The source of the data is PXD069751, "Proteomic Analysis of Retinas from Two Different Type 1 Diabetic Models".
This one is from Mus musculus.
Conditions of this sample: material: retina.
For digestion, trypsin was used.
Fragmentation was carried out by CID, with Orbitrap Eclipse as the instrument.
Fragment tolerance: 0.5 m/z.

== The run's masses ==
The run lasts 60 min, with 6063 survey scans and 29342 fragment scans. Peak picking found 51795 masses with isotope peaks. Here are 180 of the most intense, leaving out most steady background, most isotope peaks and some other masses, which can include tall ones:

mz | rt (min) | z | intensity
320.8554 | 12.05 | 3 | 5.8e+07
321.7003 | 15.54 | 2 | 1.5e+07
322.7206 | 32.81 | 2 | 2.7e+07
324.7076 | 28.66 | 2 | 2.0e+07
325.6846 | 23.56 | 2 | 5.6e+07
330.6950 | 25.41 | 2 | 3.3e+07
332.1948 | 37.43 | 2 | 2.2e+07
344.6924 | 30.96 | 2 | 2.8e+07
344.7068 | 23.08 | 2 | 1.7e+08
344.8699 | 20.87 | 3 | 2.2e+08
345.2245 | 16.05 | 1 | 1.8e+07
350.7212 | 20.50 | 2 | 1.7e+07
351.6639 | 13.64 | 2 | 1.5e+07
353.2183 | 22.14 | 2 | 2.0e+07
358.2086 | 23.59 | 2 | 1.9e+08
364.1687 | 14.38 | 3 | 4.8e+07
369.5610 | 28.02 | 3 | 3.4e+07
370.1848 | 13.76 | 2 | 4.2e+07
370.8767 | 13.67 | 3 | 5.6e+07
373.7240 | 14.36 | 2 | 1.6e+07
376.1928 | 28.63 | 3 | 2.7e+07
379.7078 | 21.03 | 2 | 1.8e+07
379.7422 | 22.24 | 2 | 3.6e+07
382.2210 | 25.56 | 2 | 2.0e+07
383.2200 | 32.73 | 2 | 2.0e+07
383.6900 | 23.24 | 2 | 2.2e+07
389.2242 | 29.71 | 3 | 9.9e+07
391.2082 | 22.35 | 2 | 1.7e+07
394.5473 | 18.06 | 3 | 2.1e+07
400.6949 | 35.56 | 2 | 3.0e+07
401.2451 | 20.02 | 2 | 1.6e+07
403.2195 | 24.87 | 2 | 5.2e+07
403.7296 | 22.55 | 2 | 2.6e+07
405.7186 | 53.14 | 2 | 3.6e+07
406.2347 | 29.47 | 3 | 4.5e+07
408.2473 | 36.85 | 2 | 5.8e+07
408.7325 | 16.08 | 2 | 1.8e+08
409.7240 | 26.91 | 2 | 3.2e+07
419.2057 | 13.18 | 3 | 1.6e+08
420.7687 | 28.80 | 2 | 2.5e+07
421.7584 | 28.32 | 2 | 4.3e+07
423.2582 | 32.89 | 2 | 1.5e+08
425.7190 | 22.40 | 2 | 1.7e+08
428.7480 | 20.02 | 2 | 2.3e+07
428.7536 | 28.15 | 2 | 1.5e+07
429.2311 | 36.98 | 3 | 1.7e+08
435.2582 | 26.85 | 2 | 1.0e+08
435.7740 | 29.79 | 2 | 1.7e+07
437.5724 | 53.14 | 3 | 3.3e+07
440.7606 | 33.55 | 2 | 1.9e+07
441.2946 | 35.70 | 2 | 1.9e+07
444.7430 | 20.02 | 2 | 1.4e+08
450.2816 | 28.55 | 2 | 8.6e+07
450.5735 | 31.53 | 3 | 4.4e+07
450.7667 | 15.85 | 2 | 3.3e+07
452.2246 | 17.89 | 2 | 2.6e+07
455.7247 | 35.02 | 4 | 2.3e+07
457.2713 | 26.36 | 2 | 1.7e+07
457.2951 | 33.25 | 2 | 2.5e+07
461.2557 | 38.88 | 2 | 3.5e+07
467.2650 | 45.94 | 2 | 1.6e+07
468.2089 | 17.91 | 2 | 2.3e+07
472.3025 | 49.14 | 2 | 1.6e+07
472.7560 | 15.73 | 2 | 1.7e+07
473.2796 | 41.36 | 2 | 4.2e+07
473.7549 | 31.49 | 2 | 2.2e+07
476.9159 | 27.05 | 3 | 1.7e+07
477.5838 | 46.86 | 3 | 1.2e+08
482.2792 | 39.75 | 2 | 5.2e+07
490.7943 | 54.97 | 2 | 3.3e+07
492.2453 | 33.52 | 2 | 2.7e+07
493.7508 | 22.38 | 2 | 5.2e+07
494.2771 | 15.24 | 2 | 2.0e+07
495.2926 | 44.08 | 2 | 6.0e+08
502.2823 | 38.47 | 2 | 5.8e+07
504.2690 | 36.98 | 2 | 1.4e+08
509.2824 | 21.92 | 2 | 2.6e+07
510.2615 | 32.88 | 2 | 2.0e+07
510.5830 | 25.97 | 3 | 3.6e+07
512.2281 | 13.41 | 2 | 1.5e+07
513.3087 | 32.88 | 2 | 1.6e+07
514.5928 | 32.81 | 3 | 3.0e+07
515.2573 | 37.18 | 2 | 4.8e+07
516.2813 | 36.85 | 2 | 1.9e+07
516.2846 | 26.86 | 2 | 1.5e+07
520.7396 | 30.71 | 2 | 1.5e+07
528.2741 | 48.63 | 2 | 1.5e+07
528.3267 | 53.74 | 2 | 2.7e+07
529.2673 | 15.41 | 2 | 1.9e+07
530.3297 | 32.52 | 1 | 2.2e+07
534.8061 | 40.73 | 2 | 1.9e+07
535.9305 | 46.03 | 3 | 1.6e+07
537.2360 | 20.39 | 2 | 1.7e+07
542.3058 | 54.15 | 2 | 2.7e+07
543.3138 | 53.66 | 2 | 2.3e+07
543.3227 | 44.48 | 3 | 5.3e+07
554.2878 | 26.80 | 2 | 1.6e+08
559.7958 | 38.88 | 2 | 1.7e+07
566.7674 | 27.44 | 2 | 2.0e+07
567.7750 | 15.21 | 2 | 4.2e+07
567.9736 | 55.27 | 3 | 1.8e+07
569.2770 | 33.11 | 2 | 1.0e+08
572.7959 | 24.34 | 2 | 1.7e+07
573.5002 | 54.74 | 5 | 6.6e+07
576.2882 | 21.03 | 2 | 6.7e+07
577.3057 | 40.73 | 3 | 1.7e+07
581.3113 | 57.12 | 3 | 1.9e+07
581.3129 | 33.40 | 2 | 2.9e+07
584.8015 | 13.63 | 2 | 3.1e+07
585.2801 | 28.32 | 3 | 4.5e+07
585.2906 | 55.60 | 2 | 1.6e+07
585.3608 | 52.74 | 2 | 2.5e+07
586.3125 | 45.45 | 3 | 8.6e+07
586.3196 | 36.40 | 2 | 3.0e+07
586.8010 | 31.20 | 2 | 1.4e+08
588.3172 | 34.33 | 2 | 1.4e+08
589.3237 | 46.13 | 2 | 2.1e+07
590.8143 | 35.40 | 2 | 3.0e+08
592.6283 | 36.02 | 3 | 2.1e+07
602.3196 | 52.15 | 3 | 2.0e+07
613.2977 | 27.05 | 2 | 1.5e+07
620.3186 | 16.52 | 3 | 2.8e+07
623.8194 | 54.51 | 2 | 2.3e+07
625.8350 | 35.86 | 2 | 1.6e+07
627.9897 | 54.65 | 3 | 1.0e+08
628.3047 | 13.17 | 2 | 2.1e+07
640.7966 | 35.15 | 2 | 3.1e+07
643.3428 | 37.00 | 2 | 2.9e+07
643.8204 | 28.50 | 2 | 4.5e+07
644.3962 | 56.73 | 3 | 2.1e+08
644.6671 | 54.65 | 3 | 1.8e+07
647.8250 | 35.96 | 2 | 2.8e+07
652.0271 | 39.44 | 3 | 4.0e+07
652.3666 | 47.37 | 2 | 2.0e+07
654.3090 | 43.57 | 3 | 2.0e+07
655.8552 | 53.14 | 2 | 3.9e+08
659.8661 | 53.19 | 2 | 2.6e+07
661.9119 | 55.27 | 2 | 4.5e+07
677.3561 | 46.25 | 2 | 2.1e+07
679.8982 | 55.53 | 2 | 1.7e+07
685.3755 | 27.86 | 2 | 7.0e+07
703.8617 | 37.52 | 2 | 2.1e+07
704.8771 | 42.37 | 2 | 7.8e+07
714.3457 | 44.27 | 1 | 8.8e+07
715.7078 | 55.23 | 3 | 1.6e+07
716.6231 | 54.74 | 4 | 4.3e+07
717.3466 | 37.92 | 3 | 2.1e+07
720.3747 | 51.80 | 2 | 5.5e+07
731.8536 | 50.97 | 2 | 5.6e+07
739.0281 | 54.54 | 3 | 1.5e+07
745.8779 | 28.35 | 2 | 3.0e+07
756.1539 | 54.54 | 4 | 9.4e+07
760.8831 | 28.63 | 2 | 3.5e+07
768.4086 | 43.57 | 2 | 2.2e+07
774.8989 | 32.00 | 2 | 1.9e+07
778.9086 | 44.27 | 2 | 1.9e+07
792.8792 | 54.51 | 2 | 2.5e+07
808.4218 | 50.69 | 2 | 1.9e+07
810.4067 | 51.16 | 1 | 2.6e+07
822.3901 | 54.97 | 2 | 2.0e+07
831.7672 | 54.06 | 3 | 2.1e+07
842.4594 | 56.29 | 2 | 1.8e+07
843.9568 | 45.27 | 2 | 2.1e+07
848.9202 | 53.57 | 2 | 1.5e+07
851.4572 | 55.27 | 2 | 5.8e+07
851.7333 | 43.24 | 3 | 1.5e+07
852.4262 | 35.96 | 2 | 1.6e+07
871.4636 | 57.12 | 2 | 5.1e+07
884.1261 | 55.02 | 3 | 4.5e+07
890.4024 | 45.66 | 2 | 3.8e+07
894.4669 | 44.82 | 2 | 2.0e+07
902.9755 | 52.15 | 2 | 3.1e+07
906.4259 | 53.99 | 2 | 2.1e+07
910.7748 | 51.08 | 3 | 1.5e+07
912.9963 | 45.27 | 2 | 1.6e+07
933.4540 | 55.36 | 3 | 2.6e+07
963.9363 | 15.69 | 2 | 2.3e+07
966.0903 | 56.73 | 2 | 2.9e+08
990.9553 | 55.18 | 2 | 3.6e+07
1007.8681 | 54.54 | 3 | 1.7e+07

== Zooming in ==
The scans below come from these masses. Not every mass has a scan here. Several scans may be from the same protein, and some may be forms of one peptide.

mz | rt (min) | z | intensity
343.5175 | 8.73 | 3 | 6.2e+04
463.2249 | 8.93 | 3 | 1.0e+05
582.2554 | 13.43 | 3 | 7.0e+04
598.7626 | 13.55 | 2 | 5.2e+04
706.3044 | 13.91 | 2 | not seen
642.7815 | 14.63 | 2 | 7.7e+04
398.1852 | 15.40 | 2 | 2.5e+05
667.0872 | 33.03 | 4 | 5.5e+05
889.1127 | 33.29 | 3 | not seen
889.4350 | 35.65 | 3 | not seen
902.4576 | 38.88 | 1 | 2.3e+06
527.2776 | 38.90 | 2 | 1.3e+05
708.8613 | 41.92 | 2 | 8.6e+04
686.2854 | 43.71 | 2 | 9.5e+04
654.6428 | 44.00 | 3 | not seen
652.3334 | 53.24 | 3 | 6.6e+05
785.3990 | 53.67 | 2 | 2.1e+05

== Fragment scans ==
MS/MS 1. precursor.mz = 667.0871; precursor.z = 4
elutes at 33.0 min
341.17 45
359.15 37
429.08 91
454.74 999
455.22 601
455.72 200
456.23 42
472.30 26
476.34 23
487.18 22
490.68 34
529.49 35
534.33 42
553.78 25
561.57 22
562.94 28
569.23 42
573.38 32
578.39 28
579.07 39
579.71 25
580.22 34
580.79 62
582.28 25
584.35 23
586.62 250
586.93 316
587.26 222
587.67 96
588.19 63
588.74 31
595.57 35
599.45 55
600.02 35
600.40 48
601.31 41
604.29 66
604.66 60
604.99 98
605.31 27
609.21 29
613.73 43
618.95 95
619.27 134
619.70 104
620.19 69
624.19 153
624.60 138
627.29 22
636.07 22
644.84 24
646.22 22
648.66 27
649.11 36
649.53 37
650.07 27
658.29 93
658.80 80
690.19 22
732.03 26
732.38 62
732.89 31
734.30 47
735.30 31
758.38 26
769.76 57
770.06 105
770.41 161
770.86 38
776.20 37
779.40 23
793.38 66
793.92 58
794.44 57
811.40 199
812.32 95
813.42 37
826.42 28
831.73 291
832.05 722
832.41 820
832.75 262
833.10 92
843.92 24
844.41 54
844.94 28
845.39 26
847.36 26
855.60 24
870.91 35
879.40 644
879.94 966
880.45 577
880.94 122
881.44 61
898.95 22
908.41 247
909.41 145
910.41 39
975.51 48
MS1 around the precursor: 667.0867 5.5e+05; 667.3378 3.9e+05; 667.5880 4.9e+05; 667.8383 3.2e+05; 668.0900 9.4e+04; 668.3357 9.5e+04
Ion assignments: 811.40 is y7 | 908.41 is y8 | 454.74 is y8++ | 832.05 is y23+++ | 359.15 is b3 | 472.30 is b4 | 879.94 is b17++ | 586.93 is b17+++ | 619.27 is b18+++ or y11++ | 812.32 is y7 isotope | 909.41 is y8 isotope
Candidates, best first:
#1 TAWLQGGLAHKPAPEEAPPDEEPPK, 99%

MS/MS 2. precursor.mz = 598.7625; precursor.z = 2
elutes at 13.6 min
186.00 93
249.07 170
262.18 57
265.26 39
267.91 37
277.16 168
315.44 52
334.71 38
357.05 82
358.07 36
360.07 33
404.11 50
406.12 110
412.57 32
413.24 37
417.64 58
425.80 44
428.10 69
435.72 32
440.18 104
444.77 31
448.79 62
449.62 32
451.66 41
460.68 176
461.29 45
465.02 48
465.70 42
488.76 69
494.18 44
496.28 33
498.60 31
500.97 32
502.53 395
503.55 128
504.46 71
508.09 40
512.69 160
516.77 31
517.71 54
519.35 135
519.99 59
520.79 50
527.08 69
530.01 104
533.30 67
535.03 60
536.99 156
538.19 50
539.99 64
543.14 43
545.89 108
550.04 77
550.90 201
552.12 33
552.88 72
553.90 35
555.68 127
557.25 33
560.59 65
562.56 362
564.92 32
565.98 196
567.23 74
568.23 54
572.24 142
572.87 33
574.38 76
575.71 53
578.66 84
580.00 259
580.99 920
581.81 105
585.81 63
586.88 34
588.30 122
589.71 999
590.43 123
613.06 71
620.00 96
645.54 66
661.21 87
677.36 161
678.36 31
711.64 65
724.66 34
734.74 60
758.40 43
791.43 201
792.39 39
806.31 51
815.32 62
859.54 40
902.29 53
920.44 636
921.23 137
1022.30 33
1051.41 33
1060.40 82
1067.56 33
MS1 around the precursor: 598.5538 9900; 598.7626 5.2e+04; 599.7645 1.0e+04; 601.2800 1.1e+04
Ion assignments: 262.18 is y2 | 519.35 is y4 | 677.36 is y6 | 791.43 is y7 | 920.44 is y8 | 460.68 is y8++ | 277.16 is b2 | 406.12 is b3 | 806.31 is b7 | 661.21 is b6-NH3 | 249.07 is a2 | 589.71 is precursor-H2O++ | 792.39 is y7 isotope
Candidates, best first:
#1 FEENGTQESR, 99%

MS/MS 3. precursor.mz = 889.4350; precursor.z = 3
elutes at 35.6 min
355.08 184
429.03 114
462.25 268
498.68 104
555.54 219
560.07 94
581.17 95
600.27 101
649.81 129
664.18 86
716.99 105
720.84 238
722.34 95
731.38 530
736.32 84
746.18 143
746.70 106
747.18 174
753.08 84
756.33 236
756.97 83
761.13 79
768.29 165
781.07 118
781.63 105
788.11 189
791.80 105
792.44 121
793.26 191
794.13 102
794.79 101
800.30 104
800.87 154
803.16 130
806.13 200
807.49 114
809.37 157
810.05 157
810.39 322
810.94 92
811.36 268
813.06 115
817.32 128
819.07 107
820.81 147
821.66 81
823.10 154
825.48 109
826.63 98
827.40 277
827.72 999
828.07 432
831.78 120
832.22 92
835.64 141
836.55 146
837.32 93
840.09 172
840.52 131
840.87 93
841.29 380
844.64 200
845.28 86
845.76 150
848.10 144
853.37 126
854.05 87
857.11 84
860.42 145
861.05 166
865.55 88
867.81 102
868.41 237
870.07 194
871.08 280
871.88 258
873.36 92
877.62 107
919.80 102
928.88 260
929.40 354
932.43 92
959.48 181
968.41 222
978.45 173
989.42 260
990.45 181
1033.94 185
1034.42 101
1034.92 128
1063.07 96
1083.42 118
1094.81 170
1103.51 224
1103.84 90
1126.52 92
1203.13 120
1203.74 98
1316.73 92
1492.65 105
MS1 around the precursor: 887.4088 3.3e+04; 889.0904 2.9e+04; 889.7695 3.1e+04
Ion assignments: 462.25 is y4 | 731.38 is y7 | 932.43 is y9 | 989.42 is y10 | 1103.51 is y11 | 929.40 is y19++ | 1033.94 is y21++ | 600.27 is b5 | 810.39 is b7 | 978.45 is b9 | 747.18 is b14++ | 968.41 is b19++ | 1203.13 is b24++ | 827.40 is y8-H2O | 792.44 is b7-H2O | 845.28 is y8 or y17++ | 990.45 is y10 isotope
Candidates, best first:
#1 LQTQEPLPAGSEQLANGSNPTAAEDK, 90%

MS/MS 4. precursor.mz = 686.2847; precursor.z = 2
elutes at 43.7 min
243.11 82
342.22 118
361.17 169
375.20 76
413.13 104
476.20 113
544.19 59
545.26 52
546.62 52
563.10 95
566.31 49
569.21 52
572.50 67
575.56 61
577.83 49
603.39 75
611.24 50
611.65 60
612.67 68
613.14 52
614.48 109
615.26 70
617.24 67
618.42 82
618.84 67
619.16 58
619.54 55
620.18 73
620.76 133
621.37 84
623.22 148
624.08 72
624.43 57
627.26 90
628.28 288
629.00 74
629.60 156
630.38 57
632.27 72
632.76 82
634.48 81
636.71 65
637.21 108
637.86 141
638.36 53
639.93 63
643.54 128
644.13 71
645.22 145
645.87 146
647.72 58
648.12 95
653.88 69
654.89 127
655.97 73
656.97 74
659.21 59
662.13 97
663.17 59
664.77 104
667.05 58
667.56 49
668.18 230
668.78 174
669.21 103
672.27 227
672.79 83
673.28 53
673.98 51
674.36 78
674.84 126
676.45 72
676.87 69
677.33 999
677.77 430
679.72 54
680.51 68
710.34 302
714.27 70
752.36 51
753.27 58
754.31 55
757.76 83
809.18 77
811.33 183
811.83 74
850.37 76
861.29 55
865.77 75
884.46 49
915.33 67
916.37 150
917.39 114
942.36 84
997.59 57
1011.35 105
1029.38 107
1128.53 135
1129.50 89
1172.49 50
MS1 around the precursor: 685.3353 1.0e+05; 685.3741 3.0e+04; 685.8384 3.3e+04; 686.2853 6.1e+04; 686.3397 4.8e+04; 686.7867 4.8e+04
Ion assignments: 361.17 is y2 | 476.20 is y3 | 623.22 is y4 | 710.34 is y5 | 811.33 is y6 | 942.36 is y7 | 1172.49 is y9 | 662.13 is b6 | 1011.35 is b9 | 413.13 is b4-NH3 | 544.19 is b5-NH3 | 644.13 is b6-H2O | 645.22 is b6-NH3 | 677.33 is precursor-H2O++ | 624.08 is y4 isotope
Candidates, best first:
#1 QADDMTSFDWR, 99%

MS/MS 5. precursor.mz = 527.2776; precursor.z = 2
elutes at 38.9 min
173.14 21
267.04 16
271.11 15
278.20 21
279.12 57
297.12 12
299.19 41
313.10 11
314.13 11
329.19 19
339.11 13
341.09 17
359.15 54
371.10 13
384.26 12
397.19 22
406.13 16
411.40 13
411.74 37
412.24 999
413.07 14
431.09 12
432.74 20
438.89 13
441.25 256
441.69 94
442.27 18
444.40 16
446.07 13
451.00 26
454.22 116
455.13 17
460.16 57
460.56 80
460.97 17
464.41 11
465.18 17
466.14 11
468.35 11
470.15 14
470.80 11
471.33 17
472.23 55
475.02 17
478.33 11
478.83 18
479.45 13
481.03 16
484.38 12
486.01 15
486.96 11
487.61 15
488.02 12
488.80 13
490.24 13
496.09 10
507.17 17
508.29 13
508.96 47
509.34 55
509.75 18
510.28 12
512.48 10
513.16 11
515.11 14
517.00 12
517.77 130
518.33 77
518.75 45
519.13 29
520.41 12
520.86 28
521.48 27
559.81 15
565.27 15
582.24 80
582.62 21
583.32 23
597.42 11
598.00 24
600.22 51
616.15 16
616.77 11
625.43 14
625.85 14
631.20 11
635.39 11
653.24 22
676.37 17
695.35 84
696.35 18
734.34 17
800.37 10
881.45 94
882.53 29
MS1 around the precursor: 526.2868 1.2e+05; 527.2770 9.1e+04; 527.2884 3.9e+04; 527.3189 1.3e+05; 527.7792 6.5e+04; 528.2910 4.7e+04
Ion assignments: 397.19 is y4 | 582.24 is y6 | 695.35 is y7 | 881.45 is y8 | 441.25 is y8++ | 173.14 is b2 | 359.15 is b3 | 472.23 is b4 | 600.22 is b5 | 454.22 is y5 or b4-H2O | 518.33 is precursor-H2O++ | 882.53 is y8 isotope
Candidates, best first:
#1 TAWLQGGLAH, 99%

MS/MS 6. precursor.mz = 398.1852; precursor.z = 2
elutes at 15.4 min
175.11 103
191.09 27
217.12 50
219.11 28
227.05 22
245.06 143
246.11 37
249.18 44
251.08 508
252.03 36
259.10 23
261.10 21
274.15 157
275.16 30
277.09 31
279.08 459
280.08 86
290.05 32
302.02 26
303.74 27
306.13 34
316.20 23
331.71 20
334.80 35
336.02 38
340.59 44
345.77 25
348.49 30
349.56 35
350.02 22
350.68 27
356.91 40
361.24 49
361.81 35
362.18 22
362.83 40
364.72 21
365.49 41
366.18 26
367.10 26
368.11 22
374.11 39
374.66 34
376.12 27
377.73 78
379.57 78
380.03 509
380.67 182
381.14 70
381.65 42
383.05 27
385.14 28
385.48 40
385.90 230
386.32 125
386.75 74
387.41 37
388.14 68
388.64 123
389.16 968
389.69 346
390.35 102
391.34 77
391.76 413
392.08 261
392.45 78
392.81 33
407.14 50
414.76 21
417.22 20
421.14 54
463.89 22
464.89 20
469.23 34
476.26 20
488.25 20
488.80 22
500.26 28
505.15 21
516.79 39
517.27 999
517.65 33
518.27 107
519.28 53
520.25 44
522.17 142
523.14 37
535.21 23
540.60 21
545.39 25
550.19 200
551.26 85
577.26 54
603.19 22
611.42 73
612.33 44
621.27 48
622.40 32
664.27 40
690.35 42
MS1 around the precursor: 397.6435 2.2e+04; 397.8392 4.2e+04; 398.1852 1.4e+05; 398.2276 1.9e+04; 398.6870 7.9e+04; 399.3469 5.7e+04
Ion assignments: 175.11 is y1 | 245.06 is b2 | 550.19 is b5 | 621.27 is b6 | 227.05 is b2-H2O | 385.14 is b4-H2O | 217.12 is a2 | 522.17 is a5 | 389.16 is precursor-H2O++
Candidates, best first:
#1 EDSAFAR, 60%

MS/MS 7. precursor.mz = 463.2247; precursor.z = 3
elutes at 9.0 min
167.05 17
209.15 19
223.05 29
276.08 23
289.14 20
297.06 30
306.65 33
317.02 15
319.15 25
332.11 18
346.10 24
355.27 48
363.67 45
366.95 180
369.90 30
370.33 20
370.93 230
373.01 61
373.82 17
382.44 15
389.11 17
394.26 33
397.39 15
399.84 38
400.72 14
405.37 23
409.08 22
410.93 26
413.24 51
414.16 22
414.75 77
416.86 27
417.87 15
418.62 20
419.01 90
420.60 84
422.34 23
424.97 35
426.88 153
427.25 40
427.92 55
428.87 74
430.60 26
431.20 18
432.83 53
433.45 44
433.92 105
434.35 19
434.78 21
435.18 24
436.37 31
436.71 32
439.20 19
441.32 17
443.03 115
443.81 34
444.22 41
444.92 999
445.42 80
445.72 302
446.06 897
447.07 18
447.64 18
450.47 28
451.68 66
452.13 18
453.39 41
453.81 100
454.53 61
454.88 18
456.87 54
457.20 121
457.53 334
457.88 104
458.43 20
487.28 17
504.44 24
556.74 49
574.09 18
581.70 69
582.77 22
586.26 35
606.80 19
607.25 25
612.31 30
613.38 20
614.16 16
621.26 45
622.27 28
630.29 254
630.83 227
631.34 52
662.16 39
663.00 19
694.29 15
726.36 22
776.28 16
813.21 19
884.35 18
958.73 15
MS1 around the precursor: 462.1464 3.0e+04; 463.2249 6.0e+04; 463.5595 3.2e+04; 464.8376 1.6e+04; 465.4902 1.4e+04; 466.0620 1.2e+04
Ion assignments: 276.08 is y2 | 413.24 is y3 | 726.36 is y6 | 363.67 is y6++ | 443.03 is y8++ | 630.29 is y11++ | 420.60 is y11+++ | 433.92 is y8-H2O++ | 457.53 is precursor-H2O+++
Candidates, best first:
#1 KPYDSANAQHEK, 99%

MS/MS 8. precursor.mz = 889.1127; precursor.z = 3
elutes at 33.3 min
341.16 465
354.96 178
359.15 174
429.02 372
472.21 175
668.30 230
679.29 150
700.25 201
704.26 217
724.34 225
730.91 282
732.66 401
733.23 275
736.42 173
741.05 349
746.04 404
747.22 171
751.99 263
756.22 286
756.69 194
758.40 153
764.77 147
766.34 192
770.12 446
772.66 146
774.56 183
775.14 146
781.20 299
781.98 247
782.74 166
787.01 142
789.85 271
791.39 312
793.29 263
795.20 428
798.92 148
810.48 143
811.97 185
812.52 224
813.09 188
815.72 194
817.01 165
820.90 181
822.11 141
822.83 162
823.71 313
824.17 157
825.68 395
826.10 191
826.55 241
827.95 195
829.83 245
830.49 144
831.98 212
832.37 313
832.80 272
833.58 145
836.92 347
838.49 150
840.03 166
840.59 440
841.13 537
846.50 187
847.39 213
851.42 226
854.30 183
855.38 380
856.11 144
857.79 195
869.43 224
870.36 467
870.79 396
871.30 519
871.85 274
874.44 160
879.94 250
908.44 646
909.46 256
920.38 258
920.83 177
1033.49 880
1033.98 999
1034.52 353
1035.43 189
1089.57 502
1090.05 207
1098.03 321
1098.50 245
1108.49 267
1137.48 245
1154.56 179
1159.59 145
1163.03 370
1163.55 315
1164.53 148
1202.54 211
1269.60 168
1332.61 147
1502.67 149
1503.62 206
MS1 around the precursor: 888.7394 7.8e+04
The same neutral mass as scan 1, at another charge and at about the same time. The peaks in common include that scan's b3, b4, y8 and y23+++.
Ion assignments: 341.16 is y3 | 908.44 is y8 | 1108.49 is y10 | 1502.67 is y14 | 751.99 is y14++ | 815.72 is y15++ | 1033.49 is y20++ | 1098.03 is y21++ | 831.98 is y23+++ | 359.15 is b3 | 472.21 is b4 | 1163.55 is b11 | 1098.50 is b21++ | 1163.03 is b22++ | 840.59 is b24+++ | 793.29 is y7-H2O | 909.46 is y8 isotope | 1164.53 is b11 isotope
Candidates, best first:
#1 TAWLQGGLAHKPAPEEAPPDEEPPK, 99%

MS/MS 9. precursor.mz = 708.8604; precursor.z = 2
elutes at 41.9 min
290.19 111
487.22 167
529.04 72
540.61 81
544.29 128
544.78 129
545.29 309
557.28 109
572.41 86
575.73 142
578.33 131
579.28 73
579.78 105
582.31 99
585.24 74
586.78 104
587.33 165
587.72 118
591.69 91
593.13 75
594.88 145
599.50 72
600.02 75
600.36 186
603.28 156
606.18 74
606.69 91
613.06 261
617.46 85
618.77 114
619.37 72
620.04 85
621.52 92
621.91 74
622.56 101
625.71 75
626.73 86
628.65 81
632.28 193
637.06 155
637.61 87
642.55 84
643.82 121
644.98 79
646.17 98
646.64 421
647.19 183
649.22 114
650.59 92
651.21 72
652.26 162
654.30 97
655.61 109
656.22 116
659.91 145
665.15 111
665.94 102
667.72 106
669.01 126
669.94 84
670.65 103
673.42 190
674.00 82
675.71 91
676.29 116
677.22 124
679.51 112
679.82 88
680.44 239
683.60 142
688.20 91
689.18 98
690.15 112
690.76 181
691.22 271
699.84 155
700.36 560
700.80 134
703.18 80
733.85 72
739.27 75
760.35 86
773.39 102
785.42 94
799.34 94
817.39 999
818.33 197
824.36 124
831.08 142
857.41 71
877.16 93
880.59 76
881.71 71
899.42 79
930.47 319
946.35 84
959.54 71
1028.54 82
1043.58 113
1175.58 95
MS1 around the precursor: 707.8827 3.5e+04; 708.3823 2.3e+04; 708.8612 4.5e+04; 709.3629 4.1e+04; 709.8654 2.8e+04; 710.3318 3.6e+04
Ion assignments: 290.19 is y2 | 632.28 is y5 | 760.35 is y6 | 817.39 is y7 | 930.47 is y8 | 1043.58 is y9 | 586.78 is y10++ | 487.22 is b4 | 600.36 is b5 | 785.42 is b7 | 899.42 is b8 | 1028.54 is b9 | 799.34 is y7-H2O | 582.31 is b5-H2O | 699.84 is precursor-H2O++ | 818.33 is y7 isotope
Candidates, best first:
#1 IMELLGQNEVDR, 99%

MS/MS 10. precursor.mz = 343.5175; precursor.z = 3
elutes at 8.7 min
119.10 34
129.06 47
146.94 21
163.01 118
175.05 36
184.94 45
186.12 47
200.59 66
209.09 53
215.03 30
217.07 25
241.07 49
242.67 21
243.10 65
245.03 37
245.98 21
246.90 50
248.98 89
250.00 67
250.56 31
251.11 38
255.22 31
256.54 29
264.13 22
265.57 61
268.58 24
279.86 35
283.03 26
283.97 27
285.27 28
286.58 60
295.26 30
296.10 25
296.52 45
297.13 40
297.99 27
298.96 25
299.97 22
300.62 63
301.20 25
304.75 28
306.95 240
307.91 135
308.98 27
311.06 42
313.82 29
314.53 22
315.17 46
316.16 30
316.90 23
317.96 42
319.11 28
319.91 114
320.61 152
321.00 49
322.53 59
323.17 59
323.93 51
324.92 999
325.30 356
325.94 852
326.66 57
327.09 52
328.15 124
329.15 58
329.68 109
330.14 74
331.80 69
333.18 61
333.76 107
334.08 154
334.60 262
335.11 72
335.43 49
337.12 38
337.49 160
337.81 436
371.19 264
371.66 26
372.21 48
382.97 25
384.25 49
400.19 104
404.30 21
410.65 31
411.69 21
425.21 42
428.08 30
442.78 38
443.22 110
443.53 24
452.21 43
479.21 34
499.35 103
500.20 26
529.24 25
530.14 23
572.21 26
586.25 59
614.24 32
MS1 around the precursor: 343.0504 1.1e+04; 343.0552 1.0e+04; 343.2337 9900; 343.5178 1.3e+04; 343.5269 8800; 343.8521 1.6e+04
Ion assignments: 371.19 is y3 | 499.35 is y4 | 319.91 is y8+++ | 209.09 is b2 | 443.22 is b4 | 329.68 is b6++ | 328.15 is b3-H2O | 337.81 is precursor-H2O+++ | 500.20 is y4 isotope
Candidates, best first:
#1 AHHPSQPVR, 98%

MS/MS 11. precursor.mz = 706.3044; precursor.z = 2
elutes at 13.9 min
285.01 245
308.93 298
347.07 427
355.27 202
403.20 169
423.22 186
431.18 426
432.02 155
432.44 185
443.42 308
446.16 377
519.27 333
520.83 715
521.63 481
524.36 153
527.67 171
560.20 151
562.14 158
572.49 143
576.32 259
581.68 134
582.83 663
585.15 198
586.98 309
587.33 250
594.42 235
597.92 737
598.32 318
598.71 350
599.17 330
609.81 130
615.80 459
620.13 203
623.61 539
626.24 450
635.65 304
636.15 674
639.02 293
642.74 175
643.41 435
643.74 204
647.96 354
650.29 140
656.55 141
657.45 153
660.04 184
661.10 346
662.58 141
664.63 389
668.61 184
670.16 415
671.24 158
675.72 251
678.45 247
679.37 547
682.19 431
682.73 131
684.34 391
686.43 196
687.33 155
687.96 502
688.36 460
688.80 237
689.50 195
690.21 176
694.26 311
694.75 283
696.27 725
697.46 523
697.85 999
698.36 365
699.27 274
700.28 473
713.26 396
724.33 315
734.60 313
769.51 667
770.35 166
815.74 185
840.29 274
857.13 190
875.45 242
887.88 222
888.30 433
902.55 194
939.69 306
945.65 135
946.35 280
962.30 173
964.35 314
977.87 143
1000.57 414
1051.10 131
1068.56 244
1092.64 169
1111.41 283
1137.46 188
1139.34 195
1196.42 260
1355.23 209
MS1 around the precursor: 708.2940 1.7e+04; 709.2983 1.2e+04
Ion assignments: 432.44 is y3 | 519.27 is y4 | 682.19 is y5 | 769.51 is y6 | 840.29 is y7 | 1068.56 is y9 | 1196.42 is y10 | 599.17 is y10++ | 572.49 is b5 | 643.41 is b6 | 875.45 is b8-H2O | 770.35 is y6 isotope
Candidates, best first:
#1 SQQNNASYSC[+57.0215]PR, 99%

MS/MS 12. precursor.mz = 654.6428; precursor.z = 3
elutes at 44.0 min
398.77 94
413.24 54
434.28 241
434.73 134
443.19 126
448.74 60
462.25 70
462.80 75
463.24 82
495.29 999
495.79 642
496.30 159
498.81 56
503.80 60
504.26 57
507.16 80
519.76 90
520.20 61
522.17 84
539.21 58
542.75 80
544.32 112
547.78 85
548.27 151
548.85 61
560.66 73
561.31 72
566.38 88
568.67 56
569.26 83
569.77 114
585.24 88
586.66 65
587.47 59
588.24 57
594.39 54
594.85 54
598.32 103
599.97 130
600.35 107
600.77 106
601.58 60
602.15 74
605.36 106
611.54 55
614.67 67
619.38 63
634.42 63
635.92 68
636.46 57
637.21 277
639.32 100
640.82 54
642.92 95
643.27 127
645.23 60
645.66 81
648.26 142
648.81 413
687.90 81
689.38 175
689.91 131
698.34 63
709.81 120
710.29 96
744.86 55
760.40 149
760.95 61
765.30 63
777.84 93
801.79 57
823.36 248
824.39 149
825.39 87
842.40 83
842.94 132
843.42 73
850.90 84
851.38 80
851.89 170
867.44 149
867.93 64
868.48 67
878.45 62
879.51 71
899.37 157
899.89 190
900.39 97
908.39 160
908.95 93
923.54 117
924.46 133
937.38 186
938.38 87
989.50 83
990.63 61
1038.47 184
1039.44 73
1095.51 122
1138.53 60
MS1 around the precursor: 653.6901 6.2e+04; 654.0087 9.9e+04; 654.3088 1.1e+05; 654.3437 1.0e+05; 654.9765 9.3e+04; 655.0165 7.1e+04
Ion assignments: 522.17 is y4 | 637.21 is y5 | 823.36 is y6 | 937.38 is y7 | 1038.47 is y8 | 519.76 is y8++ | 850.90 is y14++ | 923.54 is b8 | 462.25 is b8++ | 1138.53 is b10 | 569.77 is b10++ | 777.84 is b13++ | 824.39 is y6 isotope | 938.38 is y7 isotope | 1039.44 is y8 isotope
Candidates, best first:
#1 YPIEHGIITNWDDMEK at M+1, 90%

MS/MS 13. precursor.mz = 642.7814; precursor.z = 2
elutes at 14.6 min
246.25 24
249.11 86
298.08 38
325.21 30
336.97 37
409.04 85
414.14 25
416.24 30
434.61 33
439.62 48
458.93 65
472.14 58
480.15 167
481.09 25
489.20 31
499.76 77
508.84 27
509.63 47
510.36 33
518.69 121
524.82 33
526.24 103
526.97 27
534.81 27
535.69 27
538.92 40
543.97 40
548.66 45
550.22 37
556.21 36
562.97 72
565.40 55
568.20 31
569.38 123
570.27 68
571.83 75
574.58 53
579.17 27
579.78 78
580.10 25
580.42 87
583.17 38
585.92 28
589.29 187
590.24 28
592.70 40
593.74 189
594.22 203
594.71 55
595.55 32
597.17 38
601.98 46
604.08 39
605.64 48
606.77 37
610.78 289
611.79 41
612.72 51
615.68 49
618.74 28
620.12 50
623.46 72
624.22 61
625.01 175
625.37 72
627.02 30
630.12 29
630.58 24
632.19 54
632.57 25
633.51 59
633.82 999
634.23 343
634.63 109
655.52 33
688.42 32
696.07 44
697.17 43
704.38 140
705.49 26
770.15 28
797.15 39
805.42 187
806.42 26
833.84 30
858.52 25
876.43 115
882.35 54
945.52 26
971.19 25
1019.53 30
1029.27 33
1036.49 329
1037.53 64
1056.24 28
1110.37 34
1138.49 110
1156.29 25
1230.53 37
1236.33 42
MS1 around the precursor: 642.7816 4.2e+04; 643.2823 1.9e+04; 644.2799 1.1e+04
Ion assignments: 246.25 is y2 | 589.29 is y5 | 704.38 is y6 | 805.42 is y7 | 876.43 is y8 | 1036.49 is y9 | 518.69 is y9++ | 569.38 is y10++ | 249.11 is b2 | 409.04 is b3 | 480.15 is b4 | 1138.49 is b10 | 858.52 is y8-H2O | 633.82 is precursor-H2O++ | 481.09 is b4 isotope | 590.24 is y5 isotope | 705.49 is y6 isotope | 806.42 is y7 isotope | 1037.53 is y9 isotope
Candidates, best first:
#1 M[+15.9949]TC[+57.0215]ATDTQNVK, 99%

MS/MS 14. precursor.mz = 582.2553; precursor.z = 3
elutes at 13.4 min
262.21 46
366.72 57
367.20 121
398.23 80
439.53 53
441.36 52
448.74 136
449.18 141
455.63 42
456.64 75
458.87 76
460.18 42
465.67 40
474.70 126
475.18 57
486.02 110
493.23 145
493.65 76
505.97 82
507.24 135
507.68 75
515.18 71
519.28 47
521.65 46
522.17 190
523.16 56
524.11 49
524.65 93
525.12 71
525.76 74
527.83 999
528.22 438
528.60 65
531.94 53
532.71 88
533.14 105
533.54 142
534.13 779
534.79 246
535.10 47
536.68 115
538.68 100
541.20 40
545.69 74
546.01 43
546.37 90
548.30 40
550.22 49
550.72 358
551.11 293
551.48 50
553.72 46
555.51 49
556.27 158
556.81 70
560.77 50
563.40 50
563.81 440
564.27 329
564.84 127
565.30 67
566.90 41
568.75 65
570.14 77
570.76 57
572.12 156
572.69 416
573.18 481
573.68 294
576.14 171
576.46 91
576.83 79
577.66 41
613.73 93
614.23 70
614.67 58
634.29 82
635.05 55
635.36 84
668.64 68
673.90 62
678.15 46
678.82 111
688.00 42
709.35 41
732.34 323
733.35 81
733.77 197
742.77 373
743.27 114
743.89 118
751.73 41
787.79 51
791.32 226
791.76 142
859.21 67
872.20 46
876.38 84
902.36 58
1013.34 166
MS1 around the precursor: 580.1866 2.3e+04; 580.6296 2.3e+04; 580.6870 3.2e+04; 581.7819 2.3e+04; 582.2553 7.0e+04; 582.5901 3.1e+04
Ion assignments: 262.21 is y2 | 548.30 is y5 | 635.36 is y6 | 732.34 is y7 | 366.72 is y7++ | 613.73 is y11++ | 743.27 is y13++ | 791.32 is y14++ | 528.22 is y14+++ | 519.28 is b4 | 634.29 is b5 | 876.38 is b7 | 1013.34 is b8 | 507.24 is b8++ | 576.46 is precursor-H2O+++ | 733.35 is y7 isotope
Candidates, best first:
#1 YPEEDNQHPSSAQSR, 99%

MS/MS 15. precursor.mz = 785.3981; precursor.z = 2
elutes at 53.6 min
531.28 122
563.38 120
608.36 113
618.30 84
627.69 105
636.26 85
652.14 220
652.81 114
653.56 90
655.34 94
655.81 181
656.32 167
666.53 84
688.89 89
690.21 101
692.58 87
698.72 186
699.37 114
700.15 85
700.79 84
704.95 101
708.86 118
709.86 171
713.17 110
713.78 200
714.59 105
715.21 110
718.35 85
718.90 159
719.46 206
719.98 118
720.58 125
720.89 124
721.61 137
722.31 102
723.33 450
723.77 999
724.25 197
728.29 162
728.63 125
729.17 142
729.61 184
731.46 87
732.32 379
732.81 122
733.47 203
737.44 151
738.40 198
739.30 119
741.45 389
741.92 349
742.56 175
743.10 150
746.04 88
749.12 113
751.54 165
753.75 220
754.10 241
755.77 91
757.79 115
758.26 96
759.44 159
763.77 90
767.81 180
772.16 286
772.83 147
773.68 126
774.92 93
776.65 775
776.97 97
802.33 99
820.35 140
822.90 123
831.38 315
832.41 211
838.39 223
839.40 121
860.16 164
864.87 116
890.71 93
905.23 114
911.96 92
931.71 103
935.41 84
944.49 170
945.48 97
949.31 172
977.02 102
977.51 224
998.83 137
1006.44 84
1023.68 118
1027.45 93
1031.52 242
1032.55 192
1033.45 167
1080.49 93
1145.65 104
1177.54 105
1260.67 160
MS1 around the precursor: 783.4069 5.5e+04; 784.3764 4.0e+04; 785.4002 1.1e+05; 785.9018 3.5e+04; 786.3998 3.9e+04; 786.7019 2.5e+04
Ion assignments: 531.28 is y4 | 618.30 is y5 | 732.32 is y6 | 831.38 is y7 | 944.49 is y8 | 1031.52 is y9 | 838.39 is b7 | 820.35 is b7-H2O | 776.65 is precursor-H2O++ | 832.41 is y7 isotope | 839.40 is b7 isotope | 945.48 is y8 isotope | 1032.55 is y9 isotope
Candidates, best first:
#1 YFDLSLVNSNLER, 99%

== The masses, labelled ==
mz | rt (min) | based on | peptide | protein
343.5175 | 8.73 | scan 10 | AHHPSQPVR | Nr2e3
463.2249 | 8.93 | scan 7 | KPYDSANAQHEK | Elmod2
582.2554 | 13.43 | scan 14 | YPEEDNQHPSSAQSR | Rab28
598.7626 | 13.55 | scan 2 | FEENGTQESR | Gucy1b1
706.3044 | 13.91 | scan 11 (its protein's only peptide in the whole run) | SQQNNASYSC[+57.0215]PR | Rorb (rests on one peptide)
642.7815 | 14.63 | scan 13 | M[+15.9949]TC[+57.0215]ATDTQNVK | Gnat1 (or a close relative)
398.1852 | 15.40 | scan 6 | EDSAFAR (uncertain) | -
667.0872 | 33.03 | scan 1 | TAWLQGGLAHKPAPEEAPPDEEPPK | Rom1
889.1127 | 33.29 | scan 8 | TAWLQGGLAHKPAPEEAPPDEEPPK | Rom1
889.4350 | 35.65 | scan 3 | LQTQEPLPAGSEQLANGSNPTAAEDK | Abca4
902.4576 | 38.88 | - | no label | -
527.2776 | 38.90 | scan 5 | TAWLQGGLAH | Rom1
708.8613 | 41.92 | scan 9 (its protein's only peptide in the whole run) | IMELLGQNEVDR | Uck1 (rests on one peptide)
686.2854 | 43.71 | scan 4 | QADDMTSFDWR | Abca4
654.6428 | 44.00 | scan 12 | YPIEHGIITNWDDMEK at M+1 | -
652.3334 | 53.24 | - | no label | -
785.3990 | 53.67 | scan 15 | YFDLSLVNSNLER | Mpp2

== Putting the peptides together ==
- Scans 1, 5 and 8: 2 peptides of Rod outer segment membrane protein 1 (Rom1, P32958). These scans cover residues 321-345 of its 351 residues.
- Scans 3 and 4: 2 peptides of Retinal-specific phospholipid-transporting ATPase ABCA4 (Abca4, O35600). These scans cover residues 490-500 and 2279-2304 of its 2310 residues.